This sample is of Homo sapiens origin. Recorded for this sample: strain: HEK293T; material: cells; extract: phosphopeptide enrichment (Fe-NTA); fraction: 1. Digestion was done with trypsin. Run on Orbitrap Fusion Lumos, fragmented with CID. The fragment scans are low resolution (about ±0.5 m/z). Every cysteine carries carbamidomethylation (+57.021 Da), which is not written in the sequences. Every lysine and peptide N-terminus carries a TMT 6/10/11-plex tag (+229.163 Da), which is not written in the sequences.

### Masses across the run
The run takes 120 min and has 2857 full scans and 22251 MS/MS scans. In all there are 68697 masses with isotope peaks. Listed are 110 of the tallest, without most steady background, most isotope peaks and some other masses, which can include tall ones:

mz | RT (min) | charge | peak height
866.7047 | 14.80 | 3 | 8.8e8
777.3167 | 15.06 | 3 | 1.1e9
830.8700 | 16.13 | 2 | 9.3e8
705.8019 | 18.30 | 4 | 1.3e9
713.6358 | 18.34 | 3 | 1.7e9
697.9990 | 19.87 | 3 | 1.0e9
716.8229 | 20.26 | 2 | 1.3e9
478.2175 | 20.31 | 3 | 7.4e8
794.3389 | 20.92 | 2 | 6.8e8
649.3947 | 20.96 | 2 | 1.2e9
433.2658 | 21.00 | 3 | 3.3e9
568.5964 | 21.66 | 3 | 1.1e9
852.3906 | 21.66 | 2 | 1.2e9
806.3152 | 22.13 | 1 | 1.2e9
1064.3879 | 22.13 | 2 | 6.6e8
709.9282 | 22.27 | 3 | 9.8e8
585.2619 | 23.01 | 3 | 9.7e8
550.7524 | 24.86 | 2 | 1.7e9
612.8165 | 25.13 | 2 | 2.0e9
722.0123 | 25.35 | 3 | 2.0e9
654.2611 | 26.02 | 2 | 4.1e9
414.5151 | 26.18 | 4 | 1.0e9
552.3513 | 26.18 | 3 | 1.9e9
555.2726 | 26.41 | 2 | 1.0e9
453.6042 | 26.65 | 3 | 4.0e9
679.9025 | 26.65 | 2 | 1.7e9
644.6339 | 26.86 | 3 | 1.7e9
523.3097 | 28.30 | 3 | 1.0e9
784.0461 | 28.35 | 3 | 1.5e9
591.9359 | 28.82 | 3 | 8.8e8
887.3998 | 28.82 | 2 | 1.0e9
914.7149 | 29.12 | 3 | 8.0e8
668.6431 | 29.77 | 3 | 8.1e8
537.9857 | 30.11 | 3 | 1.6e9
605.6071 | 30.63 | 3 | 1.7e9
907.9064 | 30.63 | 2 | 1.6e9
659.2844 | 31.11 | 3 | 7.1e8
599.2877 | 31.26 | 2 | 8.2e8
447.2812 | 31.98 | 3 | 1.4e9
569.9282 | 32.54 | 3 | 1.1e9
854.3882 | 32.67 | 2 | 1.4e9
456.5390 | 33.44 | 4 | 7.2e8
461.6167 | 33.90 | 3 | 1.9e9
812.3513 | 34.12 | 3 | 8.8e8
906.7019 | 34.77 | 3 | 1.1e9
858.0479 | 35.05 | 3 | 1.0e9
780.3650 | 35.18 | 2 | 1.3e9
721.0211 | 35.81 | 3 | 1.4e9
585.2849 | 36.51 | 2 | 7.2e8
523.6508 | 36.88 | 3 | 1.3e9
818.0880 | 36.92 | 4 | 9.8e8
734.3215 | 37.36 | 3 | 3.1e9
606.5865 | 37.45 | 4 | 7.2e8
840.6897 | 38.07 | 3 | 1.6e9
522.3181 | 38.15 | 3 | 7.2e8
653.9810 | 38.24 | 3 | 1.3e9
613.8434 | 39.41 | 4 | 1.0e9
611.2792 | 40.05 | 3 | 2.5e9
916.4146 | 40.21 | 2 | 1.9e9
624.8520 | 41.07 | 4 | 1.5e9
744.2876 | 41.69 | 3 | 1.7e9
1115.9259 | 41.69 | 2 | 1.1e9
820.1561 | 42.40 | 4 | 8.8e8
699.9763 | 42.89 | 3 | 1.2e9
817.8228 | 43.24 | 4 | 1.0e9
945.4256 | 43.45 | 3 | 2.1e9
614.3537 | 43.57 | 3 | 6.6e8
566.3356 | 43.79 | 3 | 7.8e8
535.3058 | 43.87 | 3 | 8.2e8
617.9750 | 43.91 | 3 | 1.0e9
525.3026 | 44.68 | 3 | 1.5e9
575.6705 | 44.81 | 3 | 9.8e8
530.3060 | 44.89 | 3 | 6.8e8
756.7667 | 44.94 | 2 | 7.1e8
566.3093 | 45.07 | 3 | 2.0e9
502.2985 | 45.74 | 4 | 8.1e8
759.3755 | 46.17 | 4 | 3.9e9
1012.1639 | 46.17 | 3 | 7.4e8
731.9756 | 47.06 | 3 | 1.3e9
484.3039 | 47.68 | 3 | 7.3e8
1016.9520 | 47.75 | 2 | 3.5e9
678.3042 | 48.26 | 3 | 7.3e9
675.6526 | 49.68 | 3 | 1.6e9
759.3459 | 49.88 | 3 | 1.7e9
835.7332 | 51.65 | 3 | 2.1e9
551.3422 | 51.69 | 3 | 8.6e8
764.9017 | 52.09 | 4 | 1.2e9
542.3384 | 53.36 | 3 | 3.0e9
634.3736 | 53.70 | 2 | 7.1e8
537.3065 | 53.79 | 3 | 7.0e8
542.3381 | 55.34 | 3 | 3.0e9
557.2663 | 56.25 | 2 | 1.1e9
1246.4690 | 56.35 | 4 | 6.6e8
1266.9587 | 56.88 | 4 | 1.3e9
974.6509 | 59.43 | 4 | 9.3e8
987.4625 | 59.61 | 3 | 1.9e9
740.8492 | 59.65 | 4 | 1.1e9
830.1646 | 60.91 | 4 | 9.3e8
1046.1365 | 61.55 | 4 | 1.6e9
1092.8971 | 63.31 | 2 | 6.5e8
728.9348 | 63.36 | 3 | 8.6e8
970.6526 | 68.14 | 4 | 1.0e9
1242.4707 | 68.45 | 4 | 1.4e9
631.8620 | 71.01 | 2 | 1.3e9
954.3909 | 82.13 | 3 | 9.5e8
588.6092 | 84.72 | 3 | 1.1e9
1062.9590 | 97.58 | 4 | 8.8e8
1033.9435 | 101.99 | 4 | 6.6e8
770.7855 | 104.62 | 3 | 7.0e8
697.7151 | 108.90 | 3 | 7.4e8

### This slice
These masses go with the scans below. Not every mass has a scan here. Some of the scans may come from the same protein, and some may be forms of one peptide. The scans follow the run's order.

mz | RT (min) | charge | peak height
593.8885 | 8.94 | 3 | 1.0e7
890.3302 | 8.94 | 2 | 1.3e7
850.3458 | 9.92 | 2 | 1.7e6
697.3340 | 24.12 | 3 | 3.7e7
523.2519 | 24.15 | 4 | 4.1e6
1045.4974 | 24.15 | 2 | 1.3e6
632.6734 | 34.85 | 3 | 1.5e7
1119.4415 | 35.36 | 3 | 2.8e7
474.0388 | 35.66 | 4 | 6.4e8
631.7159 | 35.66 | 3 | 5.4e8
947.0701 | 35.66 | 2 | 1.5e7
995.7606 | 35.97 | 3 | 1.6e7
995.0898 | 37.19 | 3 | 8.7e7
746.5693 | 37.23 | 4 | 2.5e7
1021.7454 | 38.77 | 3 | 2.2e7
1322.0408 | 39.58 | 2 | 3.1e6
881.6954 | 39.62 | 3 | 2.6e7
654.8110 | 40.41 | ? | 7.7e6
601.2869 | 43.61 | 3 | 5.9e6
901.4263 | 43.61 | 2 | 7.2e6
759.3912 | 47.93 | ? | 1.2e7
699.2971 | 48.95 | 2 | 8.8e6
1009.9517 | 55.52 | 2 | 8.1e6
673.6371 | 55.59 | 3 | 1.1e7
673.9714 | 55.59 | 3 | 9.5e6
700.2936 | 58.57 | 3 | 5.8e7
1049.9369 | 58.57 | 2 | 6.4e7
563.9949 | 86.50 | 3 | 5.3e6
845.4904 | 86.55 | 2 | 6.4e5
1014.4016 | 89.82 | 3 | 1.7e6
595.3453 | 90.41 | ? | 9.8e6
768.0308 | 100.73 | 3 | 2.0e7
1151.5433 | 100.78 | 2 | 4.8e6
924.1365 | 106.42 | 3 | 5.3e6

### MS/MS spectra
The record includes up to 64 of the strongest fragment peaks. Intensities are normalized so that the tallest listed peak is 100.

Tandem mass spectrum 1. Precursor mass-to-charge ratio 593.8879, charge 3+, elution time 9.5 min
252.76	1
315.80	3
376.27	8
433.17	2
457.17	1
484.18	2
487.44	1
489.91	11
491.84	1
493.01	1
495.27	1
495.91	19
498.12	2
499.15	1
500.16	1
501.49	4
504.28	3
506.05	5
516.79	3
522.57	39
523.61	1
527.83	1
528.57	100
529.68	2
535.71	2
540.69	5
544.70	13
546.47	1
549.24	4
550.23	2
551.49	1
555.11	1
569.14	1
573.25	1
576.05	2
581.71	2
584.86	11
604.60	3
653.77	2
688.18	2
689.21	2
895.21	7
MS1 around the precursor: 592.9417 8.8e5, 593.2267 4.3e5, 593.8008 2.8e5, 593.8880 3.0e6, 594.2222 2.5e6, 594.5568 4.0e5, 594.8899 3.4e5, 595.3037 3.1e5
Rank 1: EDS[+79.9663]ES[+79.9663]DGS[+79.9663]QK (0.75)
Source protein: Remodeling and spacing factor 1 (RSF1, Q96T23), if the peptide is right
Fragment ions: 376.27 (y1); 504.28 (y2); 315.80 (y4-H3PO4++); 604.60 (y8-H3PO4++)

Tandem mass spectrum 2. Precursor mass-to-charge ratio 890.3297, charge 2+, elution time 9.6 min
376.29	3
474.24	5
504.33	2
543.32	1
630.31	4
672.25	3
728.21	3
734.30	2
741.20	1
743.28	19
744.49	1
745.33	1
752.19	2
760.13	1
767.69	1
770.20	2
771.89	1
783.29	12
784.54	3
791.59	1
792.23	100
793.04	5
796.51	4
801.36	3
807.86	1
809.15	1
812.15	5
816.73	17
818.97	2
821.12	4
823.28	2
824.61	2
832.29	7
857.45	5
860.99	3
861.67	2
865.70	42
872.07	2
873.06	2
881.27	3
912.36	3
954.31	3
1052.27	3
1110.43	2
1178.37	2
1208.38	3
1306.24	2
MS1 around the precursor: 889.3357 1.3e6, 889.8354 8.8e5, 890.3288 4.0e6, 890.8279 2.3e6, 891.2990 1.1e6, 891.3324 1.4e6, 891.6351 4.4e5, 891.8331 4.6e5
Rank 1: EDS[+79.9663]ES[+79.9663]DGS[+79.9663]QK (0.90)
Source protein: Remodeling and spacing factor 1 (RSF1, Q96T23)
Fragment ions: 376.29 (y1); 504.33 (y2); 728.21 (y4); 474.24 (b2); 1052.27 (b6); 630.31 (y4-H3PO4); 745.33 (y5-H3PO4); 912.36 (y6-H3PO4); 1208.38 (y8-H3PO4); 543.32 (b3-H3PO4); 672.25 (b4-H3PO4); 752.19 (b4-H2O); 954.31 (b6-H3PO4); 1178.37 (b8-H3PO4); 881.27 (precursor-H2O++)

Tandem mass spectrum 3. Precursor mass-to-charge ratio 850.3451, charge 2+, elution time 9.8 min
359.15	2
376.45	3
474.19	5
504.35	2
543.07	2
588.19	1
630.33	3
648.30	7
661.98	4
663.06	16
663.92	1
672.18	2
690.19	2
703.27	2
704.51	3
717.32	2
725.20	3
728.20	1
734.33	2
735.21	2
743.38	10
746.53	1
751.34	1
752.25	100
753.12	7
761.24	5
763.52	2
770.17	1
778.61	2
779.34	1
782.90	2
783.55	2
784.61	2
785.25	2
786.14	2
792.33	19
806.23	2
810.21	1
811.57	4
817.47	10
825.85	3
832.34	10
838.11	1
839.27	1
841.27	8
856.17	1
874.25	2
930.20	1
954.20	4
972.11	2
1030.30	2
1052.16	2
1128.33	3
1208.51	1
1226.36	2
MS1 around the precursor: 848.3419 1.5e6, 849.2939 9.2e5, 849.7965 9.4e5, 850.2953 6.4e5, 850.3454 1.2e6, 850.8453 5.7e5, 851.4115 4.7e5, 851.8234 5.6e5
Compared with scan 2, this peptide measures about 79.97 Da lighter. Recurring here: that scan's b2 and y1. Shifted by that mass: that scan's y4 to 648.30.
Rank 1: EDS[+79.9663]ES[+79.9663]DGSQK (0.90) / EDS[+79.9663]ESDGS[+79.9663]QK (0.05)
Source protein: Remodeling and spacing factor 1 (RSF1, Q96T23)
Fragment ions (first sequence): 376.45 (y1); 648.30 (y4); 763.52 (y5); 474.19 (b2); 630.33 (y4-H2O); 832.34 (y6-H3PO4); 1128.33 (y8-H3PO4); 672.18 (b4-H3PO4); 752.25 (b4-H2O); 839.27 (b5-H3PO4); 954.20 (b6-H3PO4); 841.27 (precursor-H2O++); 753.12 (b4-H2O isotope)

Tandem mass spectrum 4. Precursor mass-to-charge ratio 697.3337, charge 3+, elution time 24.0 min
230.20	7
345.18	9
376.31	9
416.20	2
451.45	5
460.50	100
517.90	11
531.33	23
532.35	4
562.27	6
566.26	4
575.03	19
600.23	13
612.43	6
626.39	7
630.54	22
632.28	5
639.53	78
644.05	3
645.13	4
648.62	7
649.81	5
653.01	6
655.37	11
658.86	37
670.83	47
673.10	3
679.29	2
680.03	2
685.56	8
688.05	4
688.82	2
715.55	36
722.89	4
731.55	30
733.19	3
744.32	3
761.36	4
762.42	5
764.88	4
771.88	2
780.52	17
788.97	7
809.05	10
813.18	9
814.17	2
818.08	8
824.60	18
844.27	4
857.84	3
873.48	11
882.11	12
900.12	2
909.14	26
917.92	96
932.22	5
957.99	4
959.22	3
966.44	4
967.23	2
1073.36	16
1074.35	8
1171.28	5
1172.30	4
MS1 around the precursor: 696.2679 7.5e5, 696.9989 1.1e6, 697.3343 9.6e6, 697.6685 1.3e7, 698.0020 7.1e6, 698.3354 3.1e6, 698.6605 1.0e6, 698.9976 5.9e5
Rank 1: DADS[+79.9663]DENDKGEK (0.99)
Source protein: Pumilio homolog 1 (PUM1, Q14671)
Fragment ions: 376.31 (y1); 562.27 (y3); 460.50 (y4++); 517.90 (y5++); 575.03 (y6++); 639.53 (y7++); 780.52 (y9++); 873.48 (y11++); 345.18 (b1); 416.20 (b2); 531.33 (b3); 813.18 (b5); 1171.28 (b8); 764.88 (b9++); 857.84 (b11++); 630.54 (y7-H2O++); 731.55 (y9-H3PO4++); 788.97 (y10-H3PO4++); 824.60 (y11-H3PO4++); 600.23 (b4-H3PO4); 844.27 (b6-H3PO4); 1073.36 (b8-H3PO4); 744.32 (b10-H3PO4++); 809.05 (b11-H3PO4++); 715.55 (b5-H3PO4 or b9-H3PO4++); 532.35 (b3 isotope); 814.17 (b5 isotope); 1074.35 (b8-H3PO4 isotope); 1172.30 (b8 isotope)

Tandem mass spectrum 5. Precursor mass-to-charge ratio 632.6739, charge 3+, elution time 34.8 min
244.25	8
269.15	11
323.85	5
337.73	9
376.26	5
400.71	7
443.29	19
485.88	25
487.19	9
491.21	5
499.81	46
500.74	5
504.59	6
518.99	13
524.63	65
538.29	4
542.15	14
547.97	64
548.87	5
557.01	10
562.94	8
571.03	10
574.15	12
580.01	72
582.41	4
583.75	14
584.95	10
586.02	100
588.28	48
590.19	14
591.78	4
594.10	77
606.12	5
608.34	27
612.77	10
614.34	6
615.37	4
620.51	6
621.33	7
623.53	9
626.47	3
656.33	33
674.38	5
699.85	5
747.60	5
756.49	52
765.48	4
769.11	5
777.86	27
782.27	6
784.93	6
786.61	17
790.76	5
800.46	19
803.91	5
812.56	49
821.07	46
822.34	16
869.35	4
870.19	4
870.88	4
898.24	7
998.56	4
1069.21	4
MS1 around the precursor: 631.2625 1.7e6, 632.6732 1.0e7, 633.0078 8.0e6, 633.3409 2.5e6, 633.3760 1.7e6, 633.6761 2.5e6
Rank 1: SKPNLPSESRS[+79.9663]R (0.95)
Source protein: Serine/arginine-rich splicing factor 4 (SRSF4, Q08170)
Fragment ions: 898.24 (y7); 674.38 (b2); 337.73 (b2++); 443.29 (b4++); 998.56 (b5); 499.81 (b5++); 591.78 (b7++); 656.33 (b8++); 699.85 (b9++); 777.86 (b10++); 518.99 (b10+++); 487.19 (y4-H3PO4); 800.46 (y7-H3PO4); 400.71 (y7-H3PO4++); 562.94 (y10-H3PO4++); 812.56 (b11-H3PO4++); 542.15 (b11-H3PO4+++); 244.25 (y2-H3PO4 or y4-H3PO4++)

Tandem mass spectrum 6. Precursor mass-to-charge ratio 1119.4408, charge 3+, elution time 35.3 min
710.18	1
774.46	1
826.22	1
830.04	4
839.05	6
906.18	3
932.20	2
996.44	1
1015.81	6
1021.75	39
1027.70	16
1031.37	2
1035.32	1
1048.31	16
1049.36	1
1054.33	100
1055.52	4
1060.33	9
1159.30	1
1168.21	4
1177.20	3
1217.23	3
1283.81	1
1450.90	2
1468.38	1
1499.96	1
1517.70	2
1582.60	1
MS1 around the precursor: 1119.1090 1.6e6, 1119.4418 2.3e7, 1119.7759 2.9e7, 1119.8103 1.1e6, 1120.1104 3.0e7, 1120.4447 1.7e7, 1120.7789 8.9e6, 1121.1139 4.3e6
Rank 1: GRS[+79.9663]T[+79.9663]DEYS[+79.9663]EADEEEEEEEGKPSR (0.55) / GRS[+79.9663]TDEY[+79.9663]S[+79.9663]EADEEEEEEEGKPSR (0.10) / GRS[+79.9663]T[+79.9663]DEY[+79.9663]SEADEEEEEEEGKPSR (0.05)
Source protein: Remodeling and spacing factor 1 (RSF1, Q96T23), if the peptide is right
Fragment ions (first sequence): 839.05 (y12++); 906.18 (b5); 830.04 (y12-H2O++); 1177.20 (y18-H3PO4++); 1217.23 (y18-H2O++); 1582.60 (b11-H3PO4)

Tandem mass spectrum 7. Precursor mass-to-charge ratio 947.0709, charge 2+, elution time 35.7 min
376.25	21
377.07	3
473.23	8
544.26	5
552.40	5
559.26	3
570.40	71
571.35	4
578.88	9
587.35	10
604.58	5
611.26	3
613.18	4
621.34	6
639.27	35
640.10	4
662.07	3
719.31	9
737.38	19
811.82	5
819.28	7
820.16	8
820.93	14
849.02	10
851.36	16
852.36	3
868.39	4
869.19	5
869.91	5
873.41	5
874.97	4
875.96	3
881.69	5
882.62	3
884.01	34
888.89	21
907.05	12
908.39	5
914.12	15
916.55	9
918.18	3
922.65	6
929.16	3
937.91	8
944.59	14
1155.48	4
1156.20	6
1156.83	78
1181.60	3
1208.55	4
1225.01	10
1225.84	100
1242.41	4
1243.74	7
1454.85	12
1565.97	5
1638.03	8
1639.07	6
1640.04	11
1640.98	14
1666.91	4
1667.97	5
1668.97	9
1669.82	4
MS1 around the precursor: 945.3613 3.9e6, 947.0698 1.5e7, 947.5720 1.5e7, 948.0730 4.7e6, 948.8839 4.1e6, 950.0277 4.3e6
Rank 1: KKPDS[+79.9663]PPK (0.99)
Source protein: Remodeling and spacing factor 1 (RSF1, Q96T23)
Fragment ions: 376.25 (y1); 473.23 (y2); 570.40 (y3); 737.38 (y4); 587.35 (b1); 944.59 (b2); 1156.83 (b4); 578.88 (b4++); 552.40 (y3-H2O); 639.27 (y4-H3PO4); 719.31 (y4-H2O); 851.36 (y6-H3PO4); 1208.55 (y7-H3PO4); 1225.84 (b5-H3PO4); 662.07 (b6-H3PO4++); 559.26 (a1); 916.55 (a2); 937.91 (precursor-H2O++); 377.07 (y1 isotope); 571.35 (y3 isotope); 640.10 (y4-H3PO4 isotope)

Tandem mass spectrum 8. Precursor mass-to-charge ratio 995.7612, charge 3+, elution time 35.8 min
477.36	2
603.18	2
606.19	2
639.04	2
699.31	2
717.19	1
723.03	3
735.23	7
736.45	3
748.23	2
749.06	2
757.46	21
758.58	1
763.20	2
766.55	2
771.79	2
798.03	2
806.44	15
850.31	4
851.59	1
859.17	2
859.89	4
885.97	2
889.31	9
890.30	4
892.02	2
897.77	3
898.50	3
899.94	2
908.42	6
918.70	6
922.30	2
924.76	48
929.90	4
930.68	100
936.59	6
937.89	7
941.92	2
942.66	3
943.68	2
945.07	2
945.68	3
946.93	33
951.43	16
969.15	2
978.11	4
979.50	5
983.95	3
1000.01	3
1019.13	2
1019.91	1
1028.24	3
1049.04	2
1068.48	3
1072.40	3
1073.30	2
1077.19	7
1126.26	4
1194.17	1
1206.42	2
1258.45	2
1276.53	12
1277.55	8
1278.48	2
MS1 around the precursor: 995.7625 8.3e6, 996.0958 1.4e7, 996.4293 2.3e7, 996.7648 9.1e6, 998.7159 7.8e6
Rank 1: NSSQQDNS[+79.9663]SRES[+79.9663]PSLEDEETK (0.75) / NSSQQDNSS[+79.9663]RES[+79.9663]PSLEDEETK (0.15)
Source protein: Remodeling and spacing factor 1 (RSF1, Q96T23)
Fragment ions (first sequence): 735.23 (y4); 850.31 (y5); 979.50 (y6); 1276.53 (y9); 908.42 (y13++); 1049.04 (y15++); 889.31 (b6); 946.93 (b14++); 1068.48 (b16++); 1000.01 (y15-H3PO4++); 1072.40 (b8-H3PO4); 723.03 (b11-H3PO4++); 806.44 (b12-H3PO4++); 898.50 (b14-H3PO4++); 890.30 (b6 isotope); 1073.30 (b8-H3PO4 isotope); 1277.55 (y9 isotope)

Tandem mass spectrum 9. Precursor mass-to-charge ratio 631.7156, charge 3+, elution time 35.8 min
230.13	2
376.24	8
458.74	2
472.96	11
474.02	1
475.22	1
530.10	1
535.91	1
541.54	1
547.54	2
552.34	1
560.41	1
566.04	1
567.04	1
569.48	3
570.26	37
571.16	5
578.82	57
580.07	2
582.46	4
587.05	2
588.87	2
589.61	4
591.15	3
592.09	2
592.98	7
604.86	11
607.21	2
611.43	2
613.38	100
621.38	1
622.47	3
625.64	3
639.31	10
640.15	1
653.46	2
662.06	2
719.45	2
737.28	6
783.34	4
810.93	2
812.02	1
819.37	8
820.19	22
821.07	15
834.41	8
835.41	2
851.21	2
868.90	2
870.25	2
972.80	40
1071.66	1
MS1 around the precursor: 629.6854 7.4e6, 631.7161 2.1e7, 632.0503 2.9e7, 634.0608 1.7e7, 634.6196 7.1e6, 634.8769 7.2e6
The same neutral mass as scan 7, at another charge and at about the same time. Shared peaks include scan 7's b4++, y1, y3 and y4.
Rank 1: KKPDS[+79.9663]PPK (0.99)
Source protein: Remodeling and spacing factor 1 (RSF1, Q96T23)
Fragment ions: 376.24 (y1); 570.26 (y3); 737.28 (y4); 472.96 (b2++); 578.82 (b4++); 639.31 (y4-H3PO4); 834.41 (y5-H2O); 604.86 (y7-H3PO4++); 613.38 (b5-H3PO4++); 662.06 (b6-H3PO4++); 625.64 (precursor-H2O+++); 571.16 (y3 isotope); 640.15 (y4-H3PO4 isotope); 835.41 (y5-H2O isotope)

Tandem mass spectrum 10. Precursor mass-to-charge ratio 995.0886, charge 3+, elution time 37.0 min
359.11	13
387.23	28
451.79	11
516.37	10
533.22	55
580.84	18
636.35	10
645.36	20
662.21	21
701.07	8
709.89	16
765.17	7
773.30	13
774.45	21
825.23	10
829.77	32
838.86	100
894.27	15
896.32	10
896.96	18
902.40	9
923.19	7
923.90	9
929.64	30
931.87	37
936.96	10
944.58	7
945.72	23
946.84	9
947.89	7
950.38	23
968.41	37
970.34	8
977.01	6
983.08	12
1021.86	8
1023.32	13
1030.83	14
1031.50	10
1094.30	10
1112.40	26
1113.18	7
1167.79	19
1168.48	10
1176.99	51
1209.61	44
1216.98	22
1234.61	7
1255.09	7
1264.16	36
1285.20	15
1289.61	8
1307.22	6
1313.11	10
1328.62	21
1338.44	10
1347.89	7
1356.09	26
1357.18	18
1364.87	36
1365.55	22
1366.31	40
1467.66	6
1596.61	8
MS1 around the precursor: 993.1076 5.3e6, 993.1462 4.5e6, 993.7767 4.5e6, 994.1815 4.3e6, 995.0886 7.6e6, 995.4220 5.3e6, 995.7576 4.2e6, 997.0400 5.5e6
Rank 1: STDEYS[+79.9663]EADEEEEEEEGKPSR (0.99)
Source protein: Remodeling and spacing factor 1 (RSF1, Q96T23)
Fragment ions: 359.11 (y3); 773.30 (y5); 387.23 (y5++); 902.40 (y6); 451.79 (y6++); 1031.50 (y7); 580.84 (y8++); 1289.61 (y9); 838.86 (y12++); 896.32 (y13++); 931.87 (y14++); 533.22 (b3); 662.21 (b4); 825.23 (b5); 977.01 (b14++); 701.07 (y10-H2O++); 923.19 (y14-H2O++); 1112.40 (y17-H3PO4++); 1176.99 (y18-H3PO4++); 1216.98 (y18-H2O++); 1234.61 (y19-H3PO4++); 1285.20 (y20-H3PO4++); 894.27 (b6-H3PO4); 1023.32 (b7-H3PO4); 1209.61 (b9-H3PO4); 1467.66 (b11-H3PO4); 1596.61 (b12-H3PO4); 1264.16 (b18-H3PO4++); 1356.09 (b20-H3PO4++); 709.89 (y10++ or b10-H2O++); 774.45 (y11++ or b11-H2O++)

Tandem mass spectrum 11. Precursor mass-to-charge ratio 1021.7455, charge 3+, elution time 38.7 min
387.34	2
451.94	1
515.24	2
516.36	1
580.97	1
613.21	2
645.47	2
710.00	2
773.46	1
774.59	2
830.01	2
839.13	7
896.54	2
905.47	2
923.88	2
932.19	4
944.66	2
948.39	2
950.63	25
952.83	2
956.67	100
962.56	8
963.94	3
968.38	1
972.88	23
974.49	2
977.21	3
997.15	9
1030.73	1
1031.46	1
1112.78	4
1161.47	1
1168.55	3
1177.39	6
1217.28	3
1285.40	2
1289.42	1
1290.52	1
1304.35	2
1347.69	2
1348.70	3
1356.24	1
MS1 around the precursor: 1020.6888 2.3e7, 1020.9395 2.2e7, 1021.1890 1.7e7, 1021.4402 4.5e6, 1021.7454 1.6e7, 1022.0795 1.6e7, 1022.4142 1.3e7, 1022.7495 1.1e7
Compared with scan 10, the neutral mass is about 79.97 Da heavier. Shared peaks include that scan's y5++, y13++ and y14++.
Rank 1: S[+79.9663]TDEYS[+79.9663]EADEEEEEEEGKPSR (0.65) / ST[+79.9663]DEYS[+79.9663]EADEEEEEEEGKPSR (0.25)
Source protein: Remodeling and spacing factor 1 (RSF1, Q96T23)
Fragment ions (first sequence): 387.34 (y5++); 896.54 (y13++); 932.19 (y14++); 830.01 (y12-H2O++); 1112.78 (y17-H3PO4++); 1177.39 (y18-H3PO4++); 1285.40 (y20-H3PO4++); 515.24 (b3-H3PO4); 1304.35 (b18-H3PO4++)

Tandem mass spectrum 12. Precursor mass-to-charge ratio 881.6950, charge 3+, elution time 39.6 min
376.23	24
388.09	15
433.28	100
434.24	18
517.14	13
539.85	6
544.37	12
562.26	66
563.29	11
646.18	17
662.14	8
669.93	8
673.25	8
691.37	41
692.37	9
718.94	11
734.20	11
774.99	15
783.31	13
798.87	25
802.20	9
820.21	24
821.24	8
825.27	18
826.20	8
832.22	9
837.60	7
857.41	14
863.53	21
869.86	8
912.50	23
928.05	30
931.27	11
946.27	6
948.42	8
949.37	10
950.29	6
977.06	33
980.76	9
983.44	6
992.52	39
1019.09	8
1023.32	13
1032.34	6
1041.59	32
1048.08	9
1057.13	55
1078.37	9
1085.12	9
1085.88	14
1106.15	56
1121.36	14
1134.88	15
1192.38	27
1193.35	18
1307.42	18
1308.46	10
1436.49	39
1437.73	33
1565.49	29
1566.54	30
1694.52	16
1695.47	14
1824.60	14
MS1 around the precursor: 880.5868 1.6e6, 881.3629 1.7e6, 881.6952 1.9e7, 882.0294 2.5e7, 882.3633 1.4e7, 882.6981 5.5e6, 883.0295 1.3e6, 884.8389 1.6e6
Relative to scan 10, this peptide measures about 340.18 Da lighter. Recurring here: that scan's b4, b5 and b14++. Shifted by that mass: scan 10's y5 to 433.28 (y2 here), y6 to 562.26 (y3 here), y7 to 691.37 (y4 here), y9 to 949.37 (y6 here).
Rank 1: STDEYS[+79.9663]EADEEEEEEEGK (0.75) / S[+79.9663]TDEYSEADEEEEEEEGK (0.15) / ST[+79.9663]DEYSEADEEEEEEEGK (0.10)
Source protein: Remodeling and spacing factor 1 (RSF1, Q96T23)
Fragment ions (first sequence): 376.23 (y1); 433.28 (y2); 562.26 (y3); 691.37 (y4); 949.37 (y6); 1078.37 (y7); 539.85 (y7++); 662.14 (b4); 825.27 (b5); 1121.36 (b7); 1192.38 (b8); 1307.42 (b9); 1436.49 (b10); 718.94 (b10++); 1565.49 (b11); 783.31 (b11++); 1694.52 (b12); 912.50 (b13++); 977.06 (b14++); 1041.59 (b15++); 1106.15 (b16++); 1134.88 (b17++); 673.25 (y4-H2O); 1023.32 (b7-H3PO4); 669.93 (b10-H3PO4++); 734.20 (b11-H3PO4++); 798.87 (b12-H3PO4++); 863.53 (b13-H3PO4++); 928.05 (b14-H3PO4++); 992.52 (b15-H3PO4++); 1032.34 (b15-H2O++); 1057.13 (b16-H3PO4++); 1085.88 (b17-H3PO4++); 434.24 (y2 isotope); 563.29 (y3 isotope); 692.37 (y4 isotope); 950.29 (y6 isotope); 1193.35 (b8 isotope); 1308.46 (b9 isotope); 1566.54 (b11 isotope); 1695.47 (b12 isotope)

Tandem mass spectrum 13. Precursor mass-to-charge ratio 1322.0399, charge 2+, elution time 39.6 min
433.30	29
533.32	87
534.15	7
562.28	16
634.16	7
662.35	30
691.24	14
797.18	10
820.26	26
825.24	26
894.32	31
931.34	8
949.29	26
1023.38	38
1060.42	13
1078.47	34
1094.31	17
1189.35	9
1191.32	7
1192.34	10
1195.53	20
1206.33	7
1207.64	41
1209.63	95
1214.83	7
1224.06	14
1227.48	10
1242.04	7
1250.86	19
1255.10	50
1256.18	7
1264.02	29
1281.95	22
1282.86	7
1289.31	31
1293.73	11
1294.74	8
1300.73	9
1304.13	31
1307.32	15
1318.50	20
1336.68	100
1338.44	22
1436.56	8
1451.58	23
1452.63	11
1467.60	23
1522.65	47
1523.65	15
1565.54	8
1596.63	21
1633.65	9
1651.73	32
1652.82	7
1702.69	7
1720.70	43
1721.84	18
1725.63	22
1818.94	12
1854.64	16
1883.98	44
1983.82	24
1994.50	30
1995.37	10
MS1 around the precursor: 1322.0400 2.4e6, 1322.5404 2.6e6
Compared with scan 10, this peptide measures about 340.18 Da lighter. Shared peaks include that scan's b3, b4 and b5. Shifted by that mass: scan 10's y5 to 433.30 (y2 here), y6 to 562.28 (y3 here), y7 to 691.24 (y4 here).
Rank 1: STDEYS[+79.9663]EADEEEEEEEGK (0.99)
Source protein: Remodeling and spacing factor 1 (RSF1, Q96T23)
Fragment ions: 433.30 (y2); 562.28 (y3); 691.24 (y4); 1078.47 (y7); 1207.64 (y8); 1336.68 (y9); 1451.58 (y10); 1522.65 (y11); 1651.73 (y12); 533.32 (b3); 662.35 (b4); 825.24 (b5); 1192.34 (b8); 1436.56 (b10); 1565.54 (b11); 931.34 (y6-H2O); 1060.42 (y7-H2O); 1318.50 (y9-H2O); 1633.65 (y12-H2O); 1720.70 (y13-H3PO4); 894.32 (b6-H3PO4); 1023.38 (b7-H3PO4); 1209.63 (b9-H3PO4); 1338.44 (b10-H3PO4); 1467.60 (b11-H3PO4); 1596.63 (b12-H3PO4); 1725.63 (b13-H3PO4); 1854.64 (b14-H3PO4); 1983.82 (b15-H3PO4); 534.15 (b3 isotope); 1452.63 (y10 isotope); 1523.65 (y11 isotope); 1652.82 (y12 isotope); 1721.84 (y13-H3PO4 isotope)

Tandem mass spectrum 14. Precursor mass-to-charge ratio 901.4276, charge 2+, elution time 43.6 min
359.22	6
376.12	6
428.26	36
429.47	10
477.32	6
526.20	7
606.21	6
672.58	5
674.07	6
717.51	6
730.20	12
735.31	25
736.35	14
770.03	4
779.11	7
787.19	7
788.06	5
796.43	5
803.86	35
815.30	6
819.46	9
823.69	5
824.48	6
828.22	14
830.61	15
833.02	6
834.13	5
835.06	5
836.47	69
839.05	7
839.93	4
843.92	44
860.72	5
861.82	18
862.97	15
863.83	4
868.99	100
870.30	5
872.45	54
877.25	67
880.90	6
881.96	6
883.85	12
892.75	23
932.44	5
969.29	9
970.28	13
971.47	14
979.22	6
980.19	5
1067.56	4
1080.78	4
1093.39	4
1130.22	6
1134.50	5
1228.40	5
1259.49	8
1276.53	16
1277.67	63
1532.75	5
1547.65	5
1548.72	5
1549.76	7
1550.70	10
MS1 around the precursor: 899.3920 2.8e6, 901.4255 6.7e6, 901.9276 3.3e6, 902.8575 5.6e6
Rank 1: ES[+79.9663]PSLEDEETK (0.90)
Source protein: Remodeling and spacing factor 1 (RSF1, Q96T23)
Fragment ions: 376.12 (y1); 477.32 (y2); 735.31 (y4); 1276.53 (y9); 526.20 (b2); 1067.56 (b7); 717.51 (y4-H2O); 428.26 (b2-H3PO4); 969.29 (b7-H3PO4); 892.75 (precursor-H2O++); 736.35 (y4 isotope)

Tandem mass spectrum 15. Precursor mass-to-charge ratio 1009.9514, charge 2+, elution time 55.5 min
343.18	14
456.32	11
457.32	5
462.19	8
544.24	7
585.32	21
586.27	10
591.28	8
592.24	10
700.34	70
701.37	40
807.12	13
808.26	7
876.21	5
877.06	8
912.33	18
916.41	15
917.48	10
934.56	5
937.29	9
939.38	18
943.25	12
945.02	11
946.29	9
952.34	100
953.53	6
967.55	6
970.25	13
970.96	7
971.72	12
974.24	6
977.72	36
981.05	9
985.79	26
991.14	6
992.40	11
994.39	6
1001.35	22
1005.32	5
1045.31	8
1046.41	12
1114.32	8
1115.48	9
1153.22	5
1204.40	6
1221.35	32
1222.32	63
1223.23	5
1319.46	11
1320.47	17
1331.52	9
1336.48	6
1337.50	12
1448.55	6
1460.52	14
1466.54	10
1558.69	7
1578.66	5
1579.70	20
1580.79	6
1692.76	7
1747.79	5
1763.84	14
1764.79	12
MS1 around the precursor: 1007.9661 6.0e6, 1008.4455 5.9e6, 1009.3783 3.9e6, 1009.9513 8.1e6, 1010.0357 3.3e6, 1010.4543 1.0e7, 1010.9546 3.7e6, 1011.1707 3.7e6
Rank 1: LLEDSEES[+79.9663]SEETVSR (0.75) / LLEDSEESS[+79.9663]EETVSR (0.20)
Source protein: Pre-mRNA-splicing factor ATP-dependent RNA helicase DHX16 (DHX16, O60231)
Fragment ions (first sequence): 462.19 (y4); 591.28 (y5); 974.24 (y8); 1319.46 (y11); 343.18 (b1); 456.32 (b2); 585.32 (b3); 700.34 (b4); 916.41 (b6); 876.21 (y8-H3PO4); 1005.32 (y9-H3PO4); 1221.35 (y11-H3PO4); 1336.48 (y12-H3PO4); 1578.66 (y14-H3PO4); 586.27 (b3 isotope); 701.37 (b4 isotope); 917.48 (b6 isotope)

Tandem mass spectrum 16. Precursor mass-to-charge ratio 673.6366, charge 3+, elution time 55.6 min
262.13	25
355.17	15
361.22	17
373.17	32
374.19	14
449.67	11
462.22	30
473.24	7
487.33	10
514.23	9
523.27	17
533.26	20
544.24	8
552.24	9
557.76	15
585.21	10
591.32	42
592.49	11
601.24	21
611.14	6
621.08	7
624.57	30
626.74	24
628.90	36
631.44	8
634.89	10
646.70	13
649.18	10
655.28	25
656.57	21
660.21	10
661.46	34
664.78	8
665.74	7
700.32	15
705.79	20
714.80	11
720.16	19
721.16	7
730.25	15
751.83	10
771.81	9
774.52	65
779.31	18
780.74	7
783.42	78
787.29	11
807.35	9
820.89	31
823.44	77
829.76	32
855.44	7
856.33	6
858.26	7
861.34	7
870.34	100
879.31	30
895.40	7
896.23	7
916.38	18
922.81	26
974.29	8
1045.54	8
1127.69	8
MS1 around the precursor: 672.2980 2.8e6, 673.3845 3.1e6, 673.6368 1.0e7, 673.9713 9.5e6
Rank 1: LLEDSEES[+79.9663]SEETVSR (0.95) / LLEDSEESS[+79.9663]EETVSR (0.05)
Source protein: Pre-mRNA-splicing factor ATP-dependent RNA helicase DHX16 (DHX16, O60231)
Fragment ions (first sequence): 262.13 (y2); 361.22 (y3); 462.22 (y4); 591.32 (y5); 807.35 (y7); 974.29 (y8); 552.24 (y9++); 660.21 (y11++); 585.21 (b3); 700.32 (b4); 787.29 (b5); 916.38 (b6); 1045.54 (b7); 523.27 (b7++); 714.80 (b10++); 779.31 (b11++); 829.76 (b12++); 879.31 (b13++); 922.81 (b14++); 611.14 (y11-H3PO4++); 514.23 (b7-H2O++); 557.76 (b8-H3PO4++); 601.24 (b9-H3PO4++); 705.79 (b10-H2O++); 730.25 (b11-H3PO4++); 780.74 (b12-H3PO4++); 820.89 (b12-H2O++); 870.34 (b13-H2O++); 592.49 (y5 isotope)

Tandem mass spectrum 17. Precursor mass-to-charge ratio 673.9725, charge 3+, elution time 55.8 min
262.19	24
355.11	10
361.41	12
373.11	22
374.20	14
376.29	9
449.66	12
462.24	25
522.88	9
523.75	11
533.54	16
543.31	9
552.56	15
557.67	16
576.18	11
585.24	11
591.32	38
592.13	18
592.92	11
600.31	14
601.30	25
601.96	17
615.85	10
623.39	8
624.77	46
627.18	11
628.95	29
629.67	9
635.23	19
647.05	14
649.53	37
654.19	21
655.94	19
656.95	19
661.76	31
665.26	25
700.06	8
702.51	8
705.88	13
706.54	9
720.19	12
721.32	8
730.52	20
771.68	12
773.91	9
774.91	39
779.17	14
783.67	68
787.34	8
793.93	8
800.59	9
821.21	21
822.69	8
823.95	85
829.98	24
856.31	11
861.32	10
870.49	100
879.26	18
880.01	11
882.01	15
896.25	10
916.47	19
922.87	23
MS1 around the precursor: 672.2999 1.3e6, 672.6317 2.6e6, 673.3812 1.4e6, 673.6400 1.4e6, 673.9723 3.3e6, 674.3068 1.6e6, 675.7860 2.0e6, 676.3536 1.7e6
Rank 1: LLEDSEES[+79.9663]SEETVSR with an M+1 precursor (0.65) / LLEDSEESS[+79.9663]EETVSR with an M+1 precursor (0.25)
Source protein: Pre-mRNA-splicing factor ATP-dependent RNA helicase DHX16 (DHX16, O60231)
Fragment ions (first sequence): 262.19 (y2); 462.24 (y4); 591.32 (y5); 720.19 (y6); 552.56 (y9++); 585.24 (b3); 787.34 (b5); 916.47 (b6); 922.87 (b14++); 601.30 (b9-H3PO4++); 730.52 (b11-H3PO4++); 870.49 (b13-H2O++); 829.98 (b12++ or y14-H2O++); 592.13 (y5 isotope)

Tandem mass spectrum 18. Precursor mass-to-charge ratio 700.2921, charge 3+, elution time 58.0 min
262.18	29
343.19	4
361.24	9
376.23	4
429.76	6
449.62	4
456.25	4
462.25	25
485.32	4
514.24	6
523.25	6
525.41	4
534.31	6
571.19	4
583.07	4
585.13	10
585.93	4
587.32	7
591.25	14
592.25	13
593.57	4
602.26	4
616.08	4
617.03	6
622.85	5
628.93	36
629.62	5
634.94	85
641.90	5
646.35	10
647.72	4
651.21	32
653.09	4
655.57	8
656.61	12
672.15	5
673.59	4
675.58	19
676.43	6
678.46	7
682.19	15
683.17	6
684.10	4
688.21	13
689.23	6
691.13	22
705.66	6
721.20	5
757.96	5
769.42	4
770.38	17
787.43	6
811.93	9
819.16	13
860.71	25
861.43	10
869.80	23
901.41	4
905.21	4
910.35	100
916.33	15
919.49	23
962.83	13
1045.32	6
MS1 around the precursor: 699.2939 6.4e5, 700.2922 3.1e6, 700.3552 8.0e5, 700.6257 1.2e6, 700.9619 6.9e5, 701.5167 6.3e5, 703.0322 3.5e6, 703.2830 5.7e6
Against scan 16, this peptide measures about 79.97 Da heavier. Recurring here: scan 16's b3, b5, b6, b7++, y2, y3, y4 and y5. Shifted by that mass, divided by the ion's charge: that scan's b11++ to 819.16, b13++ to 919.49, b14++ to 962.83.
Rank 1: LLEDSEES[+79.9663]S[+79.9663]EETVSR (0.95)
Source protein: Pre-mRNA-splicing factor ATP-dependent RNA helicase DHX16 (DHX16, O60231)
Fragment ions: 262.18 (y2); 361.24 (y3); 462.25 (y4); 591.25 (y5); 656.61 (y10++); 757.96 (y12++); 456.25 (b2); 585.13 (b3); 787.43 (b5); 916.33 (b6); 523.25 (b7++); 819.16 (b11++); 919.49 (b13++); 962.83 (b14++); 651.21 (y11-H3PO4++); 769.42 (b5-H2O); 770.38 (b11-H3PO4++); 860.71 (b12-H2O++); 910.35 (b13-H2O++); 869.80 (b12++ or y14-H2O++)

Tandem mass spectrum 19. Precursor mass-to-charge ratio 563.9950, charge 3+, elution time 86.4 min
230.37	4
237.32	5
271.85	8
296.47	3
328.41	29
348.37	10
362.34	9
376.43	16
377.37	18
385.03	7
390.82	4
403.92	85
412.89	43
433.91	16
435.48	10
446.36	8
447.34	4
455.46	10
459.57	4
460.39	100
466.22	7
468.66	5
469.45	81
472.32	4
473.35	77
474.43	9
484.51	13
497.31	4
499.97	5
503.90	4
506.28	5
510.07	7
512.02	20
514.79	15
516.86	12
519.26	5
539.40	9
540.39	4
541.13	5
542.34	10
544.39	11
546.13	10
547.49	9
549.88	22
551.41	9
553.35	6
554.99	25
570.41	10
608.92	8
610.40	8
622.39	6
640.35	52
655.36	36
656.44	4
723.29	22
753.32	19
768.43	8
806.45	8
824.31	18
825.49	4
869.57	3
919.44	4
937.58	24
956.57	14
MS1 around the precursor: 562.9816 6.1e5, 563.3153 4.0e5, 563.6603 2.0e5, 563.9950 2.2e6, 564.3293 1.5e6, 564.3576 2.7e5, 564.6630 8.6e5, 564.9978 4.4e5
Rank 1: HVSGITLLS[+79.9663]PK (0.99)
Source protein: Cilia- and flagella-associated protein 97 (CFAP97, Q9P2B7)
Fragment ions: 376.43 (y1); 473.35 (y2); 237.32 (y2++); 640.35 (y3); 753.32 (y4); 377.37 (y4++); 433.91 (y5++); 484.51 (y6++); 541.13 (y7++); 466.22 (b2); 553.35 (b3); 610.40 (b4); 723.29 (b5); 362.34 (b5++); 824.31 (b6); 412.89 (b6++); 937.58 (b7); 469.45 (b7++); 542.34 (y3-H3PO4); 622.39 (y3-H2O); 271.85 (y3-H3PO4++); 655.36 (y4-H3PO4); 328.41 (y4-H3PO4++); 768.43 (y5-H3PO4); 385.03 (y5-H3PO4++); 869.57 (y6-H3PO4); 435.48 (y6-H3PO4++); 806.45 (b6-H2O); 403.92 (b6-H2O++); 460.39 (b7-H2O++); 516.86 (b8-H2O++); 608.92 (b10-H3PO4++); 474.43 (y2 isotope); 656.44 (y4-H3PO4 isotope); 825.49 (b6 isotope)

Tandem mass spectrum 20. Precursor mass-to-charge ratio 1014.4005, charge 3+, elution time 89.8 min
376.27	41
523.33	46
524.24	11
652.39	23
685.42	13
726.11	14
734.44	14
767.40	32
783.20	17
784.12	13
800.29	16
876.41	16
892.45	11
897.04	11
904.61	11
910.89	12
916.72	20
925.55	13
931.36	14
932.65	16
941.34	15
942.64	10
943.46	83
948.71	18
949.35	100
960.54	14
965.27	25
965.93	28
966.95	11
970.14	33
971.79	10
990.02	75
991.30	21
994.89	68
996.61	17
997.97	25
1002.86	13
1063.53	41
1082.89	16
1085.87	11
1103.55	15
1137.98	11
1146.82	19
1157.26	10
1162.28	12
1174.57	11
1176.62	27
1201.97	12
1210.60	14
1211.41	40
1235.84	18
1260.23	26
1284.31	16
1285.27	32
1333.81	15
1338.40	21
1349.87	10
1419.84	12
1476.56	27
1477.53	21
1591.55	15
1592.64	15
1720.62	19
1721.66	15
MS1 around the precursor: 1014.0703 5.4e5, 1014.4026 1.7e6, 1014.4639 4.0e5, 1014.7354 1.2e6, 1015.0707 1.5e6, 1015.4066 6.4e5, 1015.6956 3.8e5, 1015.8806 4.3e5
Rank 1: LNDLDS[+79.9663]DS[+79.9663]NLDEEES[+79.9663]EDEFK (0.95)
Source protein: Remodeling and spacing factor 1 (RSF1, Q96T23)
Fragment ions: 376.27 (y1); 523.33 (y2); 652.39 (y3); 767.40 (y4); 1063.53 (y6); 783.20 (y10++); 897.04 (y12++); 1235.84 (y17++); 1349.87 (y19++); 685.42 (b4); 800.29 (b5); 1476.56 (b10); 1591.55 (b11); 1720.62 (b12); 925.55 (b13++); 990.02 (b14++); 1137.98 (b16++); 1260.23 (b18++); 1174.57 (y7-H2O); 734.44 (y10-H3PO4++); 931.36 (y13-H3PO4++); 949.35 (b6-H2O); 876.41 (b13-H3PO4++); 941.34 (b14-H3PO4++); 1211.41 (b18-H3PO4++); 524.24 (y2 isotope); 1477.53 (b10 isotope); 1592.64 (b11 isotope); 1721.66 (b12 isotope)

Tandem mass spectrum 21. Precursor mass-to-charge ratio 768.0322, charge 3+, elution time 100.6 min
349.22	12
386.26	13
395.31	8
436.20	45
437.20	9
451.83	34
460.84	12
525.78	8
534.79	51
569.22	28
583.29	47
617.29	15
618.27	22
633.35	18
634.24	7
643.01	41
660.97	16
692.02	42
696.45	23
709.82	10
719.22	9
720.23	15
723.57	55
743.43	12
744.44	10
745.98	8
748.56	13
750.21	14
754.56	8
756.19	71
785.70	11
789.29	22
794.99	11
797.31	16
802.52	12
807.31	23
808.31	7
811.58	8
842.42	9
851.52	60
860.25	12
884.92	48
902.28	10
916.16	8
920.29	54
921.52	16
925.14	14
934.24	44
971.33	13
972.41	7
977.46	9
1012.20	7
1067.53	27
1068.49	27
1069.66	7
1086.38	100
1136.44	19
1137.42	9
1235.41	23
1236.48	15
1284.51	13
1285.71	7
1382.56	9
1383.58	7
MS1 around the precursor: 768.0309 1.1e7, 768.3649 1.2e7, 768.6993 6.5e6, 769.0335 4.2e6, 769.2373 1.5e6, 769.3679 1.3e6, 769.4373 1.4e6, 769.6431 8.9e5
Rank 1: SASSASSLFS[+79.9663]PSSTLFSSSR (0.99)
Source protein: Pumilio homolog 1 (PUM1, Q14671)
Fragment ions: 349.22 (y3); 436.20 (y4); 583.29 (y5); 696.45 (y6); 797.31 (y7); 971.33 (y9); 1068.49 (y10); 534.79 (y10++); 1235.41 (y11); 1382.56 (y12); 692.02 (y12++); 748.56 (y13++); 633.35 (b5); 720.23 (b6); 807.31 (b7); 920.29 (b8); 1067.53 (b9); 709.82 (b12++); 860.25 (b15++); 934.24 (b16++); 977.46 (b17++); 1284.51 (y12-H3PO4); 643.01 (y12-H3PO4++); 789.29 (b7-H2O); 617.29 (b11-H3PO4++); 660.97 (b12-H3PO4++); 794.99 (b14-H2O++); 811.58 (b15-H3PO4++); 851.52 (b15-H2O++); 884.92 (b16-H3PO4++); 925.14 (b16-H2O++); 1012.20 (b18-H2O++); 569.22 (y11-H3PO4++ or b10-H3PO4++); 618.27 (y11++ or b10++); 437.20 (y4 isotope); 634.24 (b5 isotope); 808.31 (b7 isotope); 972.41 (y9 isotope); 1069.66 (y10 isotope); 1236.48 (y11 isotope); 1383.58 (y12 isotope)

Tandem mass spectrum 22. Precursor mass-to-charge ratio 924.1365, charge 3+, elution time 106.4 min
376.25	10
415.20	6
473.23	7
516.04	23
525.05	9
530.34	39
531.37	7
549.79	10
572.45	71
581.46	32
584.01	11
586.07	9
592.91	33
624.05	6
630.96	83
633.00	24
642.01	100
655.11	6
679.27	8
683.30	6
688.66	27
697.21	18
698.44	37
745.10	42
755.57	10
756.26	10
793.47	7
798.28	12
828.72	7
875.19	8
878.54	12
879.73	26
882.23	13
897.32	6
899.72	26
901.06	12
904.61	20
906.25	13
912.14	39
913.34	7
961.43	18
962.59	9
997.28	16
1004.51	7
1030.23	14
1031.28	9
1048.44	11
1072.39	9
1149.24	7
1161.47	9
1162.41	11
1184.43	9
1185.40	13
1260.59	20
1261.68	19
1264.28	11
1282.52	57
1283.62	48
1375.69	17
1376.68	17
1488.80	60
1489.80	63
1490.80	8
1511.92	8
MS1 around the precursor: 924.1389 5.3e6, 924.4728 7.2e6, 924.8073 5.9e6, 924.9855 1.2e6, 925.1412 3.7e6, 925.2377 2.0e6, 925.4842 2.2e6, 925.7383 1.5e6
Rank 1: VGSPLDYSLVDLPSTN[+0.9840]GQS[+79.9663]PGK (0.90)
Source protein: Remodeling and spacing factor 1 (RSF1, Q96T23)
Fragment ions: 376.25 (y1); 530.34 (y3); 697.21 (y4); 882.23 (y6); 997.28 (y7); 549.79 (y8++); 1185.40 (y9); 1282.52 (y10); 642.01 (y10++); 698.44 (y11++); 473.23 (b3); 683.30 (b5); 798.28 (b6); 961.43 (b7); 1048.44 (b8); 581.46 (b9++); 1260.59 (b10); 630.96 (b10++); 1375.69 (b11); 1488.80 (b12); 745.10 (b12++); 793.47 (b13++); 415.20 (y2-H2O); 592.91 (y10-H3PO4++); 878.54 (b15-H2O++); 1149.24 (b21-H3PO4++); 679.27 (y4-H2O or b11-H2O++); 756.26 (y12++ or y13-H3PO4++); 531.37 (y3 isotope); 962.59 (b7 isotope); 1261.68 (b10 isotope); 1283.62 (y10 isotope); 1376.68 (b11 isotope); 1489.80 (b12 isotope)

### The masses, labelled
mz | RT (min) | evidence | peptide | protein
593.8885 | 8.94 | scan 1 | EDS[+79.9663]ES[+79.9663]DGS[+79.9663]QK (uncertain) | RSF1, if the peptide is right
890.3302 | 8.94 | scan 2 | EDS[+79.9663]ES[+79.9663]DGS[+79.9663]QK | RSF1
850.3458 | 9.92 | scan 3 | EDS[+79.9663]ES[+79.9663]DGSQK (site uncertain) | RSF1
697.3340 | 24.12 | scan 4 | DADS[+79.9663]DENDKGEK | PUM1
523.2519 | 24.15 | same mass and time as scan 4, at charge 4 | DADS[+79.9663]DENDKGEK | PUM1
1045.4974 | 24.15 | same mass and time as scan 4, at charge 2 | DADS[+79.9663]DENDKGEK | PUM1
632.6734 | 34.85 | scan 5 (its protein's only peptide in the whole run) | SKPNLPSESRS[+79.9663]R | SRSF4 (rests on one peptide)
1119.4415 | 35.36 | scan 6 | GRS[+79.9663]T[+79.9663]DEYS[+79.9663]EADEEEEEEEGKPSR (uncertain) | RSF1, if the peptide is right
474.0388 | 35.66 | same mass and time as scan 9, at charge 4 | KKPDS[+79.9663]PPK | RSF1
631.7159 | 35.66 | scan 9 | KKPDS[+79.9663]PPK | RSF1
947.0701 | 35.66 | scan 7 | KKPDS[+79.9663]PPK | RSF1
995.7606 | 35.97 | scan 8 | NSSQQDNS[+79.9663]SRES[+79.9663]PSLEDEETK (site uncertain) | RSF1
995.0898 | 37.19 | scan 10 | STDEYS[+79.9663]EADEEEEEEEGKPSR | RSF1
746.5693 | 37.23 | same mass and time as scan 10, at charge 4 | STDEYS[+79.9663]EADEEEEEEEGKPSR | RSF1
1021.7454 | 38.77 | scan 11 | S[+79.9663]TDEYS[+79.9663]EADEEEEEEEGKPSR (site uncertain) | RSF1
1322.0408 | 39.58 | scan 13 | STDEYS[+79.9663]EADEEEEEEEGK | RSF1
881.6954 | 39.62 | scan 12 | STDEYS[+79.9663]EADEEEEEEEGK (site uncertain) | RSF1
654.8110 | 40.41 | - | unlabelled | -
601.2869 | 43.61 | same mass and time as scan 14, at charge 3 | ES[+79.9663]PSLEDEETK | RSF1
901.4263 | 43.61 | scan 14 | ES[+79.9663]PSLEDEETK | RSF1
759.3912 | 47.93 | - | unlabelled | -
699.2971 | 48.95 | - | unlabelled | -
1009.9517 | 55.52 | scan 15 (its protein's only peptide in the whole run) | LLEDSEES[+79.9663]SEETVSR (site uncertain) | DHX16 (rests on one peptide)
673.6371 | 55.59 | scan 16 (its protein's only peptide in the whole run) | LLEDSEES[+79.9663]SEETVSR (site uncertain) | DHX16 (rests on one peptide)
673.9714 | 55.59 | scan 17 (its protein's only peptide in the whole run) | LLEDSEES[+79.9663]SEETVSR with an M+1 precursor (site uncertain) | DHX16 (rests on one peptide)
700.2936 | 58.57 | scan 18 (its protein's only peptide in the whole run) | LLEDSEES[+79.9663]S[+79.9663]EETVSR | DHX16 (rests on one peptide)
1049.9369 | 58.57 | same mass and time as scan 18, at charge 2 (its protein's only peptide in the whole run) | LLEDSEES[+79.9663]S[+79.9663]EETVSR | DHX16 (rests on one peptide)
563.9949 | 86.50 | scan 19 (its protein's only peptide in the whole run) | HVSGITLLS[+79.9663]PK | CFAP97 (rests on one peptide)
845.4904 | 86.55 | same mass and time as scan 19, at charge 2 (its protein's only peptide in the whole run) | HVSGITLLS[+79.9663]PK | CFAP97 (rests on one peptide)
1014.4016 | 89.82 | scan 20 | LNDLDS[+79.9663]DS[+79.9663]NLDEEES[+79.9663]EDEFK | RSF1
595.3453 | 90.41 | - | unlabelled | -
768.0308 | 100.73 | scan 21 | SASSASSLFS[+79.9663]PSSTLFSSSR | PUM1
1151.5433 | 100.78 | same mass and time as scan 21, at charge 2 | SASSASSLFS[+79.9663]PSSTLFSSSR | PUM1
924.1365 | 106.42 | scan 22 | VGSPLDYSLVDLPSTN[+0.9840]GQS[+79.9663]PGK | RSF1

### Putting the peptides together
- Scans 2, 3, 7, 8, 9, 10, 11, 12, 13, 14, 20 and 22: 8 peptides of Remodeling and spacing factor 1 (RSF1, Q96T23). These scans cover residues 216-236, 744-751, 1091-1110, 1219-1228, 1277-1297 and 1357-1378 of its 1441 residues. Scans 1 and 6 may belong here too.
- Scans 4 and 21: 2 peptides of Pumilio homolog 1 (PUM1, Q14671). These scans cover residues 244-255 and 797-816 of its 1186 residues.